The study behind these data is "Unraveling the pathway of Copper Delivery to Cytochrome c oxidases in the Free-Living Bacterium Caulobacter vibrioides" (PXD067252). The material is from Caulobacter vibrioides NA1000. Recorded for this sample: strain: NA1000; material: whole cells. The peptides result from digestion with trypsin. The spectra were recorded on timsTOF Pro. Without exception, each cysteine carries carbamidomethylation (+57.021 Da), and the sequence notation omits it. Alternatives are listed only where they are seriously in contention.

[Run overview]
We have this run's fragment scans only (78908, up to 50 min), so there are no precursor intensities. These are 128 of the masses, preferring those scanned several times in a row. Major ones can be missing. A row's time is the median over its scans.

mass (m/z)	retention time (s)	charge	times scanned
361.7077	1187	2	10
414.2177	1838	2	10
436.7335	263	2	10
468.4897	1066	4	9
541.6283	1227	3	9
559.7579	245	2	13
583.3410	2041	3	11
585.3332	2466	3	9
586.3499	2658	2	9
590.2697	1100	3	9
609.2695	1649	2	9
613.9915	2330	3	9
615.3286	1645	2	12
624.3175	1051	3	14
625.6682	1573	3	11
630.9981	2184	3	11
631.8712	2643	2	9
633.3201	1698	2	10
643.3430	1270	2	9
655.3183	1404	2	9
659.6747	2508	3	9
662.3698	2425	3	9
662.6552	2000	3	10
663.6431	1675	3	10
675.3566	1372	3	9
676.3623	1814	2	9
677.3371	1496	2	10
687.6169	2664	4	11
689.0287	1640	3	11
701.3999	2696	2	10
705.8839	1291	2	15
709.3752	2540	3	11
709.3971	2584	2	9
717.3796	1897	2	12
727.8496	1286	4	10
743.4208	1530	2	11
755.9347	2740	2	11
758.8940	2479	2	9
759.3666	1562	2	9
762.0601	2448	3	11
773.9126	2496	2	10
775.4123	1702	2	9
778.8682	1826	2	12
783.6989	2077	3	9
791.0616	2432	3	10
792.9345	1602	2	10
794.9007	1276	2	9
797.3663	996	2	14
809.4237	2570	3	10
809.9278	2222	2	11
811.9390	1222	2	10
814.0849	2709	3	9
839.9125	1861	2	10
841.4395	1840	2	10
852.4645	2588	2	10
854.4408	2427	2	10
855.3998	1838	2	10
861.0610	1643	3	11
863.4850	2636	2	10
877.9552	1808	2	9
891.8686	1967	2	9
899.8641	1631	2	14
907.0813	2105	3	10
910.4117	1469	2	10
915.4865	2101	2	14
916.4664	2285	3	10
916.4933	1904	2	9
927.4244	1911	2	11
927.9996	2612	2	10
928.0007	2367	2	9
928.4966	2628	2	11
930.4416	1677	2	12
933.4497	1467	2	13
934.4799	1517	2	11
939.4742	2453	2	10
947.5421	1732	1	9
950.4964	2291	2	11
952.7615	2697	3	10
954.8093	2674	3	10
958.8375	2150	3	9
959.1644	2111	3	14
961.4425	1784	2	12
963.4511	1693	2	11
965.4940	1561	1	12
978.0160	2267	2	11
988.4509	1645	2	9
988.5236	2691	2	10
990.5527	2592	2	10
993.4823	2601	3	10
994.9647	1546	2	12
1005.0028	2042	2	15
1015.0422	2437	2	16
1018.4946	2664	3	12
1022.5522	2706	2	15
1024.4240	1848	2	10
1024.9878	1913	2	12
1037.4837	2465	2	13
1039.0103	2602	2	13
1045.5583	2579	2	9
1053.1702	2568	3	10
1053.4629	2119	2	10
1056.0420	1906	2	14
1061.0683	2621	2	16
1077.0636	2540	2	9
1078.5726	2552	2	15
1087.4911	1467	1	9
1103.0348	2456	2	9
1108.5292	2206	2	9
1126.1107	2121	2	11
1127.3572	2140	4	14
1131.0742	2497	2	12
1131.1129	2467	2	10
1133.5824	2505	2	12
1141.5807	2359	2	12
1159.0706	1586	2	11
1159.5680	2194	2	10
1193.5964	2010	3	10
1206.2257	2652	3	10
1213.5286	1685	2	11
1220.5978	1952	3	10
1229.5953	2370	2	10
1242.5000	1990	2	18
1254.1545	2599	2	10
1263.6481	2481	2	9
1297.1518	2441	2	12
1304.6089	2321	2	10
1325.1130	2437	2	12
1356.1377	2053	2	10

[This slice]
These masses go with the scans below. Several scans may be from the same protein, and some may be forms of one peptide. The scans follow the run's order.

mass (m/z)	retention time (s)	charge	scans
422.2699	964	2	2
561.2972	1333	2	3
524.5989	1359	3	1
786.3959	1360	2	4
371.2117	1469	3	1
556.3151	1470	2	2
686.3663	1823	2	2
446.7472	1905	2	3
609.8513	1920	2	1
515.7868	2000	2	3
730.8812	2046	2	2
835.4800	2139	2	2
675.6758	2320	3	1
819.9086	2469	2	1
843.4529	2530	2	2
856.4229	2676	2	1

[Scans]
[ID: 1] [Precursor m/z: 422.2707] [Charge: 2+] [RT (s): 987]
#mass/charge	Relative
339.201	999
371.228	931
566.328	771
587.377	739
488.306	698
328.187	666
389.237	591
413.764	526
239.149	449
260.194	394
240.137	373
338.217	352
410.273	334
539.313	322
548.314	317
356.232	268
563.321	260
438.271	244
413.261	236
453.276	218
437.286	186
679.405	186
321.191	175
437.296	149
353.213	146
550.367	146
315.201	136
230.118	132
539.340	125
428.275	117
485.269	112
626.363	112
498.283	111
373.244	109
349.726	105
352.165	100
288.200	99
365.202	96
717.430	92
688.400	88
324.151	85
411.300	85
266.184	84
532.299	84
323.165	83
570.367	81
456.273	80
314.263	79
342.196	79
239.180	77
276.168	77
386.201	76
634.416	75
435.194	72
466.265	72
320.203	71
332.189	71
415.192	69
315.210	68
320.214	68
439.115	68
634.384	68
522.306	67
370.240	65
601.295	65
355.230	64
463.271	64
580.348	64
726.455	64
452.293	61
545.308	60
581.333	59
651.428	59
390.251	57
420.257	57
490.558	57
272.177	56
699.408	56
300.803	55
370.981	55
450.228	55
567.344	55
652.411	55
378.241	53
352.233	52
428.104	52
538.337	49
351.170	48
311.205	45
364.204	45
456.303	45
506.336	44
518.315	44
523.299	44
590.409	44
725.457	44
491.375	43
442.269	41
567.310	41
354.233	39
Ranked matches:
1) QKVVELK: probable
Source protein: Translation initiation factor IF-3 (infC, B8H312)
Assignments: b2-18 (239.149) | b2-17 (240.137) | y2 (260.194) | VVE internal (328.187) | b3-18 (338.217) | b3-17 (339.201) | y6-17^2 (349.726) | b3 (356.232) | y3-18 (371.228) | y3 (389.237) | prec-18^2 (413.261) | b4-18 (437.286) | b4-17 (438.271) | y4 (488.306) | b5-18 (566.328) | b5-17 (567.310) | y5 (587.377) | b6-18 (679.405)

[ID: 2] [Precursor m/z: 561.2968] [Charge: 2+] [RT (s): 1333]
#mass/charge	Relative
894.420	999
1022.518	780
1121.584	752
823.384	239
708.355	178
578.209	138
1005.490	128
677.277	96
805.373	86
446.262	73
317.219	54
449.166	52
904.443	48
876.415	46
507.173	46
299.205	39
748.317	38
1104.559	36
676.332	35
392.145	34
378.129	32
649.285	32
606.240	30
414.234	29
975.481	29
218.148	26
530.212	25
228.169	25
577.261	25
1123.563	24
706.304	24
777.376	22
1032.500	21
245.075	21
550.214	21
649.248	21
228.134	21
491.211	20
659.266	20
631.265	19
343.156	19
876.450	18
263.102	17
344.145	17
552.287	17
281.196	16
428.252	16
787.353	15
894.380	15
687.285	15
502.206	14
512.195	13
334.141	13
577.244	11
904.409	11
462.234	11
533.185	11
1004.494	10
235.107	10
Ranked matches:
1) VKADFDEVAK: confident
Source protein: Translation initiation factor IF-3 (infC, B8H312)
Assignments: y2 (218.148) | b2 (228.169) | DF-28 internal (235.107) | DE internal (245.075) | DF internal (263.102) | b3-18 (281.196) | b3 (299.205) | y3 (317.219) | ADF internal (334.141) | DEV internal (344.145) | DFD internal (378.129) | FDE internal (392.145) | b4 (414.234) | y4-18 (428.252) | y4 (446.262) | ADFD internal (449.166) | KADF internal (462.234) | FDEV internal (491.211) | DFDE internal (507.173) | prec-18^2 (552.287) | b6 (676.332) | y6 (708.355) | a7 (777.376) | b7 (805.373) | y7 (823.384) | y8-18 (876.415) | a8 (876.450) | y8 (894.420) | b8 (904.443) | b9 (975.481) | y9-17 (1005.490) | y9 (1022.518) | prec (1121.584)

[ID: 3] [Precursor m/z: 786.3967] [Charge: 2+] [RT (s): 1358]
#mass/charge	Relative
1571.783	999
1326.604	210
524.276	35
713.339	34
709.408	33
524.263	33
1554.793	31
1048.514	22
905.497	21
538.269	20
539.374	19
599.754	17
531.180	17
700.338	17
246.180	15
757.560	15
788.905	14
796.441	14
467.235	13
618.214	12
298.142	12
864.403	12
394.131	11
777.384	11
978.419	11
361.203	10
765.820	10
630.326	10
Ranked matches:
1) LRPNIDSHDYDVK: confident
Source protein: Translation initiation factor IF-3 (infC, B8H312)
Assignments: y2 (246.180) | y3 (361.203) | y4 (524.276) | HDYD internal (531.180) | b6 (709.408) | b12^2 (713.339) | prec-18^2 (777.384) | b7 (796.441) | y8 (978.419) | b9 (1048.514) | b11 (1326.604) | prec (1571.783)

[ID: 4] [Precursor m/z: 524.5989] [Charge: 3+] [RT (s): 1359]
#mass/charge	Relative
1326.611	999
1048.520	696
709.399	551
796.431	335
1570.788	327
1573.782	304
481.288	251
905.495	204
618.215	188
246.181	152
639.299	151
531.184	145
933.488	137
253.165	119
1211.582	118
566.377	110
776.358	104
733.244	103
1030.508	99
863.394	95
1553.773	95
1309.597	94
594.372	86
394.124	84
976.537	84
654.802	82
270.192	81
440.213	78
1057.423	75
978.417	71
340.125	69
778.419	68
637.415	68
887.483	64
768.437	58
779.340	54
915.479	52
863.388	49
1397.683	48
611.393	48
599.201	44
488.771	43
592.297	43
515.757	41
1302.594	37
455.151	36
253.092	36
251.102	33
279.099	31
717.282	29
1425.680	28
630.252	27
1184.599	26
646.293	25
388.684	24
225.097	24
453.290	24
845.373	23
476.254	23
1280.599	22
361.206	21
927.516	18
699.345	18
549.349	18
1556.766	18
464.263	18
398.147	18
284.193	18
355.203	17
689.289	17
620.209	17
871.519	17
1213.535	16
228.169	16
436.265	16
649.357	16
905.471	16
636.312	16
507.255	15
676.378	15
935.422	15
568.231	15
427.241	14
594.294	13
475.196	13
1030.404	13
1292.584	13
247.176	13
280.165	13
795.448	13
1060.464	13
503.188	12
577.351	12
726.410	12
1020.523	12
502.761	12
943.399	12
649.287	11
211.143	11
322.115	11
Same neutral mass as scan 3, at another charge and at about the same time. Shared peaks include that scan's b6, b7, b9, b11, y2, y3 and y8.
Ranked matches:
1) LRPNIDSHDYDVK: confident
Source protein: Translation initiation factor IF-3 (infC, B8H312)
Assignments: SH internal (225.097) | y2-18 (228.169) | y2 (246.181) | DY-28 internal (251.102) | HD internal (253.092) | b2-17 (253.165) | b2 (270.192) | DY internal (279.099) | DSH-18 internal (322.115) | DSH internal (340.125) | b6^2 (355.203) | y3 (361.206) | y6^2 (388.684) | DYD internal (394.124) | PNID internal (440.213) | a4 (453.290) | DSHD internal (455.151) | b4-17 (464.263) | b4 (481.288) | SHDY internal (503.188) | b9-18^2 (515.757) | HDYD internal (531.184) | a5 (566.377) | b5-17 (577.351) | b5 (594.372) | y5 (639.299) | b11-18^2 (654.802) | b6 (709.399) | a7 (768.437) | y6 (776.358) | b7-18 (778.419) | b7 (796.431) | y7-18 (845.373) | y7 (863.388) | a8 (905.495) | b8-18 (915.479) | b8 (933.488) | y8 (978.417) | a9 (1020.523) | b9-18 (1030.508) | b9 (1048.520) | b10 (1211.582) | y11 (1302.594) | b11 (1326.611) | a12 (1397.683) | b12 (1425.680)

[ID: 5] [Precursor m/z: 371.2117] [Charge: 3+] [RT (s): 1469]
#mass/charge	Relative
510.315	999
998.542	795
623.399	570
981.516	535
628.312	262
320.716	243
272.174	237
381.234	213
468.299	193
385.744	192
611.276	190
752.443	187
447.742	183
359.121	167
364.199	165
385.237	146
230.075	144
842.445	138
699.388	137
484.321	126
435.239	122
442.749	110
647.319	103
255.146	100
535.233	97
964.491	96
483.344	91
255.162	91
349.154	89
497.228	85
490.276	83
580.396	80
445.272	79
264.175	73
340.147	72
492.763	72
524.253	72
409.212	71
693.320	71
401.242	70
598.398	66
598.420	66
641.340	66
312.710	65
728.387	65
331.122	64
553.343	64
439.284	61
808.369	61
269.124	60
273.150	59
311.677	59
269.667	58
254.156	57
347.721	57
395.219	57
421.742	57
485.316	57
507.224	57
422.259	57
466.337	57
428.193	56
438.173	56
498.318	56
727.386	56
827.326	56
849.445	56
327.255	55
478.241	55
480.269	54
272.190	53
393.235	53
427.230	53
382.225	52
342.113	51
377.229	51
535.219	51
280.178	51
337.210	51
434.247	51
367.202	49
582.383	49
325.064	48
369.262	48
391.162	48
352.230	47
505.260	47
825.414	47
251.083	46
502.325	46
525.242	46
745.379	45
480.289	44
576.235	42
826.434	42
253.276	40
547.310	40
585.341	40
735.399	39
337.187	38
Ranked matches:
1) INDEIRVPR: confident
Source protein: Translation initiation factor IF-3 (infC, B8H312)
Assignments: y2-17 (255.146) | y4^2 (264.175) | y2 (272.174) | y5^2 (320.716) | NDE internal (359.121) | IRV internal (369.262) | y6^2 (385.237) | y7^2 (442.749) | y4-17 (510.315) | y5-17 (623.399) | y6-17 (752.443) | y8-17 (981.516) | y8 (998.542)

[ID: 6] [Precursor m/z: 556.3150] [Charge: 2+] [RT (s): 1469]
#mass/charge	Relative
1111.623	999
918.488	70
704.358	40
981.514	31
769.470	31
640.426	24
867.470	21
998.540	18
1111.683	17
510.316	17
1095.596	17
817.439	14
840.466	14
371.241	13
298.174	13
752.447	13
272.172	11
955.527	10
Ranked matches:
1) INDEIRVPR: probable
Source protein: Translation initiation factor IF-3 (infC, B8H312)
Assignments: y2 (272.172) | y3 (371.241) | y4-17 (510.316) | y5 (640.426) | y6-17 (752.447) | y6 (769.470) | b7 (840.466) | y7-17 (867.470) | y8-17 (981.514) | y8 (998.540) | prec (1111.623)

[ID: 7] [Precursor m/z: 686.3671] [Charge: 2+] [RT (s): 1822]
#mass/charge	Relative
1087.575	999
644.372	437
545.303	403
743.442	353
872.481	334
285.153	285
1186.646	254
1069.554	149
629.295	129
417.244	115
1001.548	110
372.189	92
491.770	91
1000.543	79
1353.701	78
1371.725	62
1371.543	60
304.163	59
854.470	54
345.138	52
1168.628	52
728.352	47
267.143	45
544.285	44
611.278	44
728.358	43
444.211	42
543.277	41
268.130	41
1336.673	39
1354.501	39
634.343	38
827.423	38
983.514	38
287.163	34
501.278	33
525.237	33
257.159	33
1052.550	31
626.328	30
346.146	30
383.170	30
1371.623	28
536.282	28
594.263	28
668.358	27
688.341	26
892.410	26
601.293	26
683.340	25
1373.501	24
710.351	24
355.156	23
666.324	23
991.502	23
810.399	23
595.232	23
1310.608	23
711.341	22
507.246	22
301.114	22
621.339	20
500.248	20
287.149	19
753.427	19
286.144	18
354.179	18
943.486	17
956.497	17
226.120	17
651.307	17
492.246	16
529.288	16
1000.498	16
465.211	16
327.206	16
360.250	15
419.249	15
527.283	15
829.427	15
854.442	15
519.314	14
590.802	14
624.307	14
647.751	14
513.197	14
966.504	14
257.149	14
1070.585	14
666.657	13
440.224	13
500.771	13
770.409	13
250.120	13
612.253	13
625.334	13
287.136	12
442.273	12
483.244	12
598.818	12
Ranked matches:
1) NAVSQEVVQIER: confident
Source protein: Nitropropane dioxygenase/trans-enoyl-CoA reductase family (CCNA_03085, A0A0H3CC85)
Assignments: a3 (257.159) | b3-18 (267.143) | b3-17 (268.130) | b3 (285.153) | y2-17 (287.136) | y2 (304.163) | SQE internal (345.138) | b4-18 (354.179) | b4-17 (355.156) | b4 (372.189) | y3 (417.244) | VSQE internal (444.211) | y8-18^2 (491.770) | b5 (500.248) | y8^2 (500.771) | y9^2 (544.285) | y4 (545.303) | a6 (601.293) | b6-18 (611.278) | b6-17 (612.253) | b6 (629.295) | y5 (644.372) | b7-18 (710.351) | b7-17 (711.341) | b7 (728.358) | y6 (743.442) | b8-17 (810.399) | b8 (827.423) | y7-18 (854.470) | y7 (872.481) | y8-17 (983.514) | y8 (1000.543) | y9-18 (1069.554) | y9 (1087.575) | y10-18 (1168.628) | y10 (1186.646) | prec (1371.725)

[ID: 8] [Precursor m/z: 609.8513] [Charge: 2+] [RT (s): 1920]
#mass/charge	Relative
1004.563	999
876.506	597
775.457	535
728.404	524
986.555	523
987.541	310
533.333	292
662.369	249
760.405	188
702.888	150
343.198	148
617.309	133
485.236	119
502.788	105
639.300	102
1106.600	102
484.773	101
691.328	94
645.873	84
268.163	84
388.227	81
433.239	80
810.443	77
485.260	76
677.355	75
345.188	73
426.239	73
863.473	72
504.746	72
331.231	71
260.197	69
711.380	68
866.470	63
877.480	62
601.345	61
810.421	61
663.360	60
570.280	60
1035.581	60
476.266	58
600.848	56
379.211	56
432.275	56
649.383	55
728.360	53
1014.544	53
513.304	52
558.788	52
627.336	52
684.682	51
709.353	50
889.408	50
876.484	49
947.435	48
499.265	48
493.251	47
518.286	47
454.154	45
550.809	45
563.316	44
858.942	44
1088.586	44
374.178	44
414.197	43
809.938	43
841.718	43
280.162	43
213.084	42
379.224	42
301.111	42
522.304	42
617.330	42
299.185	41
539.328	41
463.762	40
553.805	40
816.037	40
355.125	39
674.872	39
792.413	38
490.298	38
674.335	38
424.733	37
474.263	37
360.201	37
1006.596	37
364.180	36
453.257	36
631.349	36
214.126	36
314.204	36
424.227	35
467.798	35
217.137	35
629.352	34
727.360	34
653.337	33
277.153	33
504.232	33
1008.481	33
Ranked matches:
1) TIQTLETTALK: confident
Source protein: Alcohol dehydrogenase (CCNA_03181, A0A0H3CCH1)
Assignments: y2 (260.197) | y3-17 (314.204) | y3 (331.231) | b3 (343.198) | y7-18^2 (379.224) | y7^2 (388.227) | b4-18 (426.239) | y4 (432.275) | y9^2 (502.788) | y5 (533.333) | b5-18 (539.328) | y10-17^2 (550.809) | prec-18^2 (600.848) | prec-17^2 (601.345) | y6 (662.369) | y7 (775.457) | y8 (876.506) | y9-18 (986.555) | y9-17 (987.541) | y9 (1004.563)

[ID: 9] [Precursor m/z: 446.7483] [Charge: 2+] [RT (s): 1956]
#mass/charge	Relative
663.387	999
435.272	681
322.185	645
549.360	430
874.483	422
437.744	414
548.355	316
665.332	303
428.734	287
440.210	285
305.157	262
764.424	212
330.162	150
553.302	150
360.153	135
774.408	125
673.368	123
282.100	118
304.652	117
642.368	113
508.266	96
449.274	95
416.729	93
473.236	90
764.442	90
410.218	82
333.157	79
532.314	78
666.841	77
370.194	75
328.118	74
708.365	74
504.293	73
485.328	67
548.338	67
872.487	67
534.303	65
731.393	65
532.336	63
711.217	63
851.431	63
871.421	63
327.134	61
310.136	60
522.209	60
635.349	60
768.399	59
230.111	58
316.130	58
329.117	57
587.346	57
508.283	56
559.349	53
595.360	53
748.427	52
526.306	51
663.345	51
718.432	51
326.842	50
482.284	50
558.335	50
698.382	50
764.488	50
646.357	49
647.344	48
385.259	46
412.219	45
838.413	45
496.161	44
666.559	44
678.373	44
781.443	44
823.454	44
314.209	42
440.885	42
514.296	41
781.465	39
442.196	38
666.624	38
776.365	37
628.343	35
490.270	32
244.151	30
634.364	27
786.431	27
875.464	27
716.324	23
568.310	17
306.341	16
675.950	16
Ranked matches:
1) QTDLIFR: confident
Source protein: Nitropropane dioxygenase/trans-enoyl-CoA reductase family (CCNA_03085, A0A0H3CC85)
Assignments: b2 (230.111) | y2-17 (305.157) | y2 (322.185) | b3-18 (327.134) | b3-17 (328.118) | TDL internal (330.162) | y3 (435.272) | prec-18^2 (437.744) | b4-18 (440.210) | y4 (548.355) | b5-18 (553.302) | y5-17 (646.357) | y5 (663.387) | y6 (764.424)

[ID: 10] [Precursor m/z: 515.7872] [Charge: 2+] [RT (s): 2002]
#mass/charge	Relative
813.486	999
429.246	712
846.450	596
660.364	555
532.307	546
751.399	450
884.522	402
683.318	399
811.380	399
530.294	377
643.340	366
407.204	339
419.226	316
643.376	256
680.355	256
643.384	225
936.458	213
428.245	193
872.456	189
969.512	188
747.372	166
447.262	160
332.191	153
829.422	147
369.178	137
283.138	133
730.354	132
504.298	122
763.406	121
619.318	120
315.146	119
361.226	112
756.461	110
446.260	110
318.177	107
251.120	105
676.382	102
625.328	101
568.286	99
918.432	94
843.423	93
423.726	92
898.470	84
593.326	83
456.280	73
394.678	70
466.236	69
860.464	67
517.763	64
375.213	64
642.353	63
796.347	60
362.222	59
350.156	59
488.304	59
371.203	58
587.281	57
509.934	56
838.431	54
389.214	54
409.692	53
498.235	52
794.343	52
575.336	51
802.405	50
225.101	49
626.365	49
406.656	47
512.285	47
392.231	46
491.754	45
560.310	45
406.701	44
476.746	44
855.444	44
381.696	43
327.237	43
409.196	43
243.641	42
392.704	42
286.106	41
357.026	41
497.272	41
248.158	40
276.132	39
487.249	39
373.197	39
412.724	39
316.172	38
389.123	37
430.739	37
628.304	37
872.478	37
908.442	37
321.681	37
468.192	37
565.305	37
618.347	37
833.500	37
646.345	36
Ranked matches:
1) AIWQITGNK: confident
Source protein: Alcohol dehydrogenase (CCNA_03181, A0A0H3CCH1)
Assignments: y3 (318.177) | y6-18^2 (321.681) | b3 (371.203) | y4 (419.226) | y7^2 (423.726) | y5 (532.307) | y6-18 (642.353) | y6-17 (643.340) | y6 (660.364) | y7-17 (829.422) | y7 (846.450)

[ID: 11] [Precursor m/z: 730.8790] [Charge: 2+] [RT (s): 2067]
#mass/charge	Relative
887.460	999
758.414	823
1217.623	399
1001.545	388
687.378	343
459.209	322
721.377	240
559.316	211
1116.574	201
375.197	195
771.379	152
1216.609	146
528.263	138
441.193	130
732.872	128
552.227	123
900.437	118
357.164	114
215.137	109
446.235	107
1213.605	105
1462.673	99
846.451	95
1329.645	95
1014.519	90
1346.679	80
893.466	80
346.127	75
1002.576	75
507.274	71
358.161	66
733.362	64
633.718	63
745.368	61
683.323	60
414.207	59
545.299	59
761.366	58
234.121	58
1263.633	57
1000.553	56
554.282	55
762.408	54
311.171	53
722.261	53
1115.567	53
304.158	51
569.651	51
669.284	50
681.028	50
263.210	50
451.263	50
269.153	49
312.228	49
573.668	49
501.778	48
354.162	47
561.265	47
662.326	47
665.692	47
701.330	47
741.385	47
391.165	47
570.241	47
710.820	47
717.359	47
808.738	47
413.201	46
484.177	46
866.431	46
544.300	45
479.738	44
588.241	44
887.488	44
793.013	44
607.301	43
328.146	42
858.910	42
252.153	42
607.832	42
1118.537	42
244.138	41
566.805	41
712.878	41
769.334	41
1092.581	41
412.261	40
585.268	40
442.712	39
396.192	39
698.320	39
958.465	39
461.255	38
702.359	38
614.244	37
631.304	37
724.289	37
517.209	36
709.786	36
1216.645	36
Ranked matches: not identified
A peptide near this m/z would explain some peaks: IETDLEAQLAAER (2+, m/z 729.88): y3 (375.197) | y4 (446.235) | b4 (459.209) | y5 (559.316) | y6 (687.378) | b6 (701.330) | y7 (758.414) | y8 (887.460) | y10 (1115.567) | y11 (1216.609)

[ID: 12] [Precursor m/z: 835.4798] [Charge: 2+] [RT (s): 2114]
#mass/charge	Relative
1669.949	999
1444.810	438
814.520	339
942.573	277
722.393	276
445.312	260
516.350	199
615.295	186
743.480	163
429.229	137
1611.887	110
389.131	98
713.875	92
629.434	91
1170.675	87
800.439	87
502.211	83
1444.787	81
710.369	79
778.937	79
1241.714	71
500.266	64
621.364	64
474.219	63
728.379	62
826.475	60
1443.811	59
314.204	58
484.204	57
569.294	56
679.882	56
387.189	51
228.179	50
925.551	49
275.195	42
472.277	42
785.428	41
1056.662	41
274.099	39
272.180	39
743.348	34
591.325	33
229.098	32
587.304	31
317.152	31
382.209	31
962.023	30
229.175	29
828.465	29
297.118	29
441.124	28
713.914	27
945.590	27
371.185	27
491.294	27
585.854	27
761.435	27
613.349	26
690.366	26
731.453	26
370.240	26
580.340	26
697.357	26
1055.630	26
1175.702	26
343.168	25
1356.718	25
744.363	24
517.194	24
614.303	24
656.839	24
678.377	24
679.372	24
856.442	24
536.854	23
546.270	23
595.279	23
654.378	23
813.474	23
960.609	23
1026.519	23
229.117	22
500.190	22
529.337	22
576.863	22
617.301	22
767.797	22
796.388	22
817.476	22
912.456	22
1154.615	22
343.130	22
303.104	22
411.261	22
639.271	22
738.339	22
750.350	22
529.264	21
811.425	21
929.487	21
Ranked matches: unidentified

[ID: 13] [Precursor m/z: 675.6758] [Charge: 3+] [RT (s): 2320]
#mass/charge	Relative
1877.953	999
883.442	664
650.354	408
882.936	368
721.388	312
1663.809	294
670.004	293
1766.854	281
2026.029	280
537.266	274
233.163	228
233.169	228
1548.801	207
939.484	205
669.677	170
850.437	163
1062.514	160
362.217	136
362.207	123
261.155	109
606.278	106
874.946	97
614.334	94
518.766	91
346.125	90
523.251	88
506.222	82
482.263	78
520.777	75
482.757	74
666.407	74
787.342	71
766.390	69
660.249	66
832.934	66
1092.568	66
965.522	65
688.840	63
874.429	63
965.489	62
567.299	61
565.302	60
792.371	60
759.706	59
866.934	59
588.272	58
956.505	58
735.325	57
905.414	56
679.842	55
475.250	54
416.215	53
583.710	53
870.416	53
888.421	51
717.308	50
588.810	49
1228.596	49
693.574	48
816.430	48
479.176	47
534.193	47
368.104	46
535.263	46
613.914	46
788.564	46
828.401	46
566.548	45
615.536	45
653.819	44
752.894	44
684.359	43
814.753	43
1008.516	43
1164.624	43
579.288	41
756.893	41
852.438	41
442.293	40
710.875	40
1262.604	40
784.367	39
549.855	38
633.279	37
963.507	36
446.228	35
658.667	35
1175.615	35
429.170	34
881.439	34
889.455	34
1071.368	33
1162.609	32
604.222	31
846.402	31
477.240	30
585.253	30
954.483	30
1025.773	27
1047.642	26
Ranked matches:
1) FLTDEEKAQIEALGGFEK: confident
Source protein: VWA domain-containing protein (CCNA_02155, A0A0H3C952)
Assignments: a2 (233.163) | b2 (261.155) | TDE internal (346.125) | b3 (362.207) | b4 (477.240) | y9^2 (482.263) | b9-17^2 (523.251) | y5 (537.266) | b10-18^2 (579.288) | b5-18 (588.272) | b5 (606.278) | y6 (650.354) | prec-18^3 (669.677) | prec-17^3 (670.004) | b6-18 (717.308) | y7 (721.388) | b6 (735.325) | y14-17^2 (766.390) | b7-17 (846.402) | y8 (850.437) | b16-17^2 (866.934) | y16-17^2 (874.429) | y16^2 (882.936) | y16^2+i (883.442) | y17^2 (939.484) | y9 (963.507) | b9 (1062.514) | y11 (1162.609) | b10 (1175.615) | y14 (1548.801) | y15 (1663.809) | y17 (1877.953)

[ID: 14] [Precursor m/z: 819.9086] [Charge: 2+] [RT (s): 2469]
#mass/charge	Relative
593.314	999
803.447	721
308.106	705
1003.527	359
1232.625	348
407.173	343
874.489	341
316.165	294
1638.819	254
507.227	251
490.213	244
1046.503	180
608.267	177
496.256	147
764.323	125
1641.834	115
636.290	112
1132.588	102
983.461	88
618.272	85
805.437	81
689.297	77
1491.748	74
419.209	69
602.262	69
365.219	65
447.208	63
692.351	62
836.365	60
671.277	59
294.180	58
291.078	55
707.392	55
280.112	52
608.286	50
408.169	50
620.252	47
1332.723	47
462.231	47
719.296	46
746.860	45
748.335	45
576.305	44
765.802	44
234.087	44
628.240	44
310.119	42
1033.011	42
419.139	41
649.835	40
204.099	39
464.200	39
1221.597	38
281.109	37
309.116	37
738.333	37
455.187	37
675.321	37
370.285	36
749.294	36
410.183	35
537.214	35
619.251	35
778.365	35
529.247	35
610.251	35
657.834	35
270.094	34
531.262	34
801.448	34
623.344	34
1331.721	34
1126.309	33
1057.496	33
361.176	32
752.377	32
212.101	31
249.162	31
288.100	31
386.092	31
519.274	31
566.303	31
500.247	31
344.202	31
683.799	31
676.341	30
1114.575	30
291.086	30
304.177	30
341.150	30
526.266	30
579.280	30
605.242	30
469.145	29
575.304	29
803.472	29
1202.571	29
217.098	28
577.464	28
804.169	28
Ranked matches:
1) FCVTQEAPIPMAFK: confident
Source protein: Nitropropane dioxygenase/trans-enoyl-CoA reductase family (CCNA_03085, A0A0H3CC85)
Assignments: a2 (280.112) | y2 (294.180) | b2 (308.106) | y3 (365.219) | b3 (407.173) | PMAF internal (447.208) | b4-18 (490.213) | y4 (496.256) | y10^2 (566.303) | y5 (593.314) | a5 (608.286) | b5-18 (618.272) | b5-17 (619.251) | b5 (636.290) | y12-17^2 (657.834) | y7 (803.447) | b7 (836.365) | y8 (874.489) | y9 (1003.527) | b9 (1046.503) | y10-17 (1114.575) | y11 (1232.625) | y12 (1331.721) | y12+i (1332.723) | y13 (1491.748)

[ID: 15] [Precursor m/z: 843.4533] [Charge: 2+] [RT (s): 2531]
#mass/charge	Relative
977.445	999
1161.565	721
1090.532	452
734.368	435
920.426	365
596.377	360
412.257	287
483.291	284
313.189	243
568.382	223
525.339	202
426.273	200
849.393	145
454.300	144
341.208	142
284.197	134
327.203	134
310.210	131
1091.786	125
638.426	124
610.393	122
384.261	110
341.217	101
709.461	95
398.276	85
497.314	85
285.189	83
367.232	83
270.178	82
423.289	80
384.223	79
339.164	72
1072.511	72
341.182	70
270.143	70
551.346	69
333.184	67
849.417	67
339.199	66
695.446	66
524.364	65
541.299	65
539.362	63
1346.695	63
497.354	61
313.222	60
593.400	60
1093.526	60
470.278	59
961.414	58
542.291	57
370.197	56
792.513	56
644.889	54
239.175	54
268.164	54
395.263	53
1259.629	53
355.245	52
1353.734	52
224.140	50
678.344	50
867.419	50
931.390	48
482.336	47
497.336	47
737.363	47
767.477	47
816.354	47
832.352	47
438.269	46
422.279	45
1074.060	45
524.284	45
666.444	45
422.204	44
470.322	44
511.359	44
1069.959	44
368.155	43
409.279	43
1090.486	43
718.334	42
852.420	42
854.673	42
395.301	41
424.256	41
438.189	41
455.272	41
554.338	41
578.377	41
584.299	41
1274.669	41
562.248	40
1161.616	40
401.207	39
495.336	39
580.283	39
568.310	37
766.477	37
Ranked matches:
1) GLVAALALGADGVNMGTR: confident
Source protein: Nitropropane dioxygenase/trans-enoyl-CoA reductase family (CCNA_03085, A0A0H3CC85)
Assignments: b3 (270.178) | LVA internal (284.197) | ALGA internal (313.189) | a4 (313.222) | AALA internal (327.203) | y3 (333.184) | b4 (341.217) | a5 (384.261) | b5 (412.257) | b6 (525.339) | a7 (568.382) | b7-18 (578.377) | b7 (596.377) | b8 (709.461) | y7 (734.368) | b9 (766.477) | y8-17 (832.352) | y8 (849.393) | y9 (920.426) | y10 (977.445) | y11-18 (1072.511) | y11 (1090.532) | y12 (1161.565) | y13 (1274.669) | b15 (1353.734)

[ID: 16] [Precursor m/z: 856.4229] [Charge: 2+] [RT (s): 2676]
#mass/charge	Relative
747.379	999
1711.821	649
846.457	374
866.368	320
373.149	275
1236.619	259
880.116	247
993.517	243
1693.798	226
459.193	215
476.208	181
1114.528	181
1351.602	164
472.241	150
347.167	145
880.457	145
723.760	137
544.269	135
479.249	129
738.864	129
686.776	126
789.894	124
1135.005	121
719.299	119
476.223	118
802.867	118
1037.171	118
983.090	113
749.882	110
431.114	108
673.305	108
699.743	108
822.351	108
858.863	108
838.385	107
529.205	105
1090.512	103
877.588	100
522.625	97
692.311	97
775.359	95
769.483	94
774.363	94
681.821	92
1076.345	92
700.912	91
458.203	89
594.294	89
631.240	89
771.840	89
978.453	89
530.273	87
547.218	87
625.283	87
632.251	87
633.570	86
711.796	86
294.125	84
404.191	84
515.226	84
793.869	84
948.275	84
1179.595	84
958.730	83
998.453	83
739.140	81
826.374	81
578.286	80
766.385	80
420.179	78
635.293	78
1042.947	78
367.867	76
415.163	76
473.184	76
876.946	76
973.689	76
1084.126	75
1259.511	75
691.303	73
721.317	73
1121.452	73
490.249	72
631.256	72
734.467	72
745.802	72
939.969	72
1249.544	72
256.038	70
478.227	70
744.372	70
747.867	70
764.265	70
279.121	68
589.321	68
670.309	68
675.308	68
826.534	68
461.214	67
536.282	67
Ranked matches:
1) FAQEGWFVGLSDIDK: confident
Source protein: SDR family dehydrogenase, group 9 (CCNA_03061, A0A0H3CC91)
Assignments: b3 (347.167) | EGW internal (373.149) | b4-18 (458.203) | b4-17 (459.193) | y4-18 (472.241) | b4 (476.208) | y4 (490.249) | b5-18 (515.226) | b6 (719.299) | y13-17^2 (738.864) | y7 (747.379) | y14-17^2 (774.363) | a7 (838.385) | y8 (846.457) | b7 (866.368) | y9 (993.517) | y10 (1179.595) | y11 (1236.619) | prec (1711.821)

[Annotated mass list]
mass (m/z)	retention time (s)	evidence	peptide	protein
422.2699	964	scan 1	QKVVELK	infC
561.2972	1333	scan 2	VKADFDEVAK	infC
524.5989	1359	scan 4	LRPNIDSHDYDVK	infC
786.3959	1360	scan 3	LRPNIDSHDYDVK	infC
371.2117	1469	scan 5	INDEIRVPR	infC
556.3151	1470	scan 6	INDEIRVPR	infC
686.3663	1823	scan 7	NAVSQEVVQIER	Nitropropane dioxygenase/trans-enoyl-CoA reductase family (A0A0H3CC85)
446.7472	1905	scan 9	QTDLIFR	Nitropropane dioxygenase/trans-enoyl-CoA reductase family (A0A0H3CC85)
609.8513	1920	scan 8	TIQTLETTALK	Alcohol dehydrogenase (A0A0H3CCH1)
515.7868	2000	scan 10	AIWQITGNK	Alcohol dehydrogenase (A0A0H3CCH1)
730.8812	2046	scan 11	no label	-
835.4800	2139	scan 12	no label	-
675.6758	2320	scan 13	FLTDEEKAQIEALGGFEK	VWA domain-containing protein (A0A0H3C952)
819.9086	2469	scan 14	FCVTQEAPIPMAFK	Nitropropane dioxygenase/trans-enoyl-CoA reductase family (A0A0H3CC85)
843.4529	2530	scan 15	GLVAALALGADGVNMGTR	Nitropropane dioxygenase/trans-enoyl-CoA reductase family (A0A0H3CC85)
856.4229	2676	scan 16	FAQEGWFVGLSDIDK	SDR family dehydrogenase, group 9 (A0A0H3CC91)

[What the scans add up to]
- Scans 1, 2, 3, 4, 5 and 6: 4 peptides of Translation initiation factor IF-3 (infC, B8H312). These scans cover residues 12-20, 85-91, 95-107 and 145-154 of its 173 residues.
- Scans 7, 9, 14 and 15: 4 peptides of Nitropropane dioxygenase/trans-enoyl-CoA reductase family (CCNA_03085, A0A0H3CC85). These scans cover residues 185-216, 226-232 and 243-254 of its 325 residues.
- Scans 8 and 10: 2 peptides of Alcohol dehydrogenase (CCNA_03181, A0A0H3CCH1). These scans cover residues 2-12 and 287-295 of its 424 residues.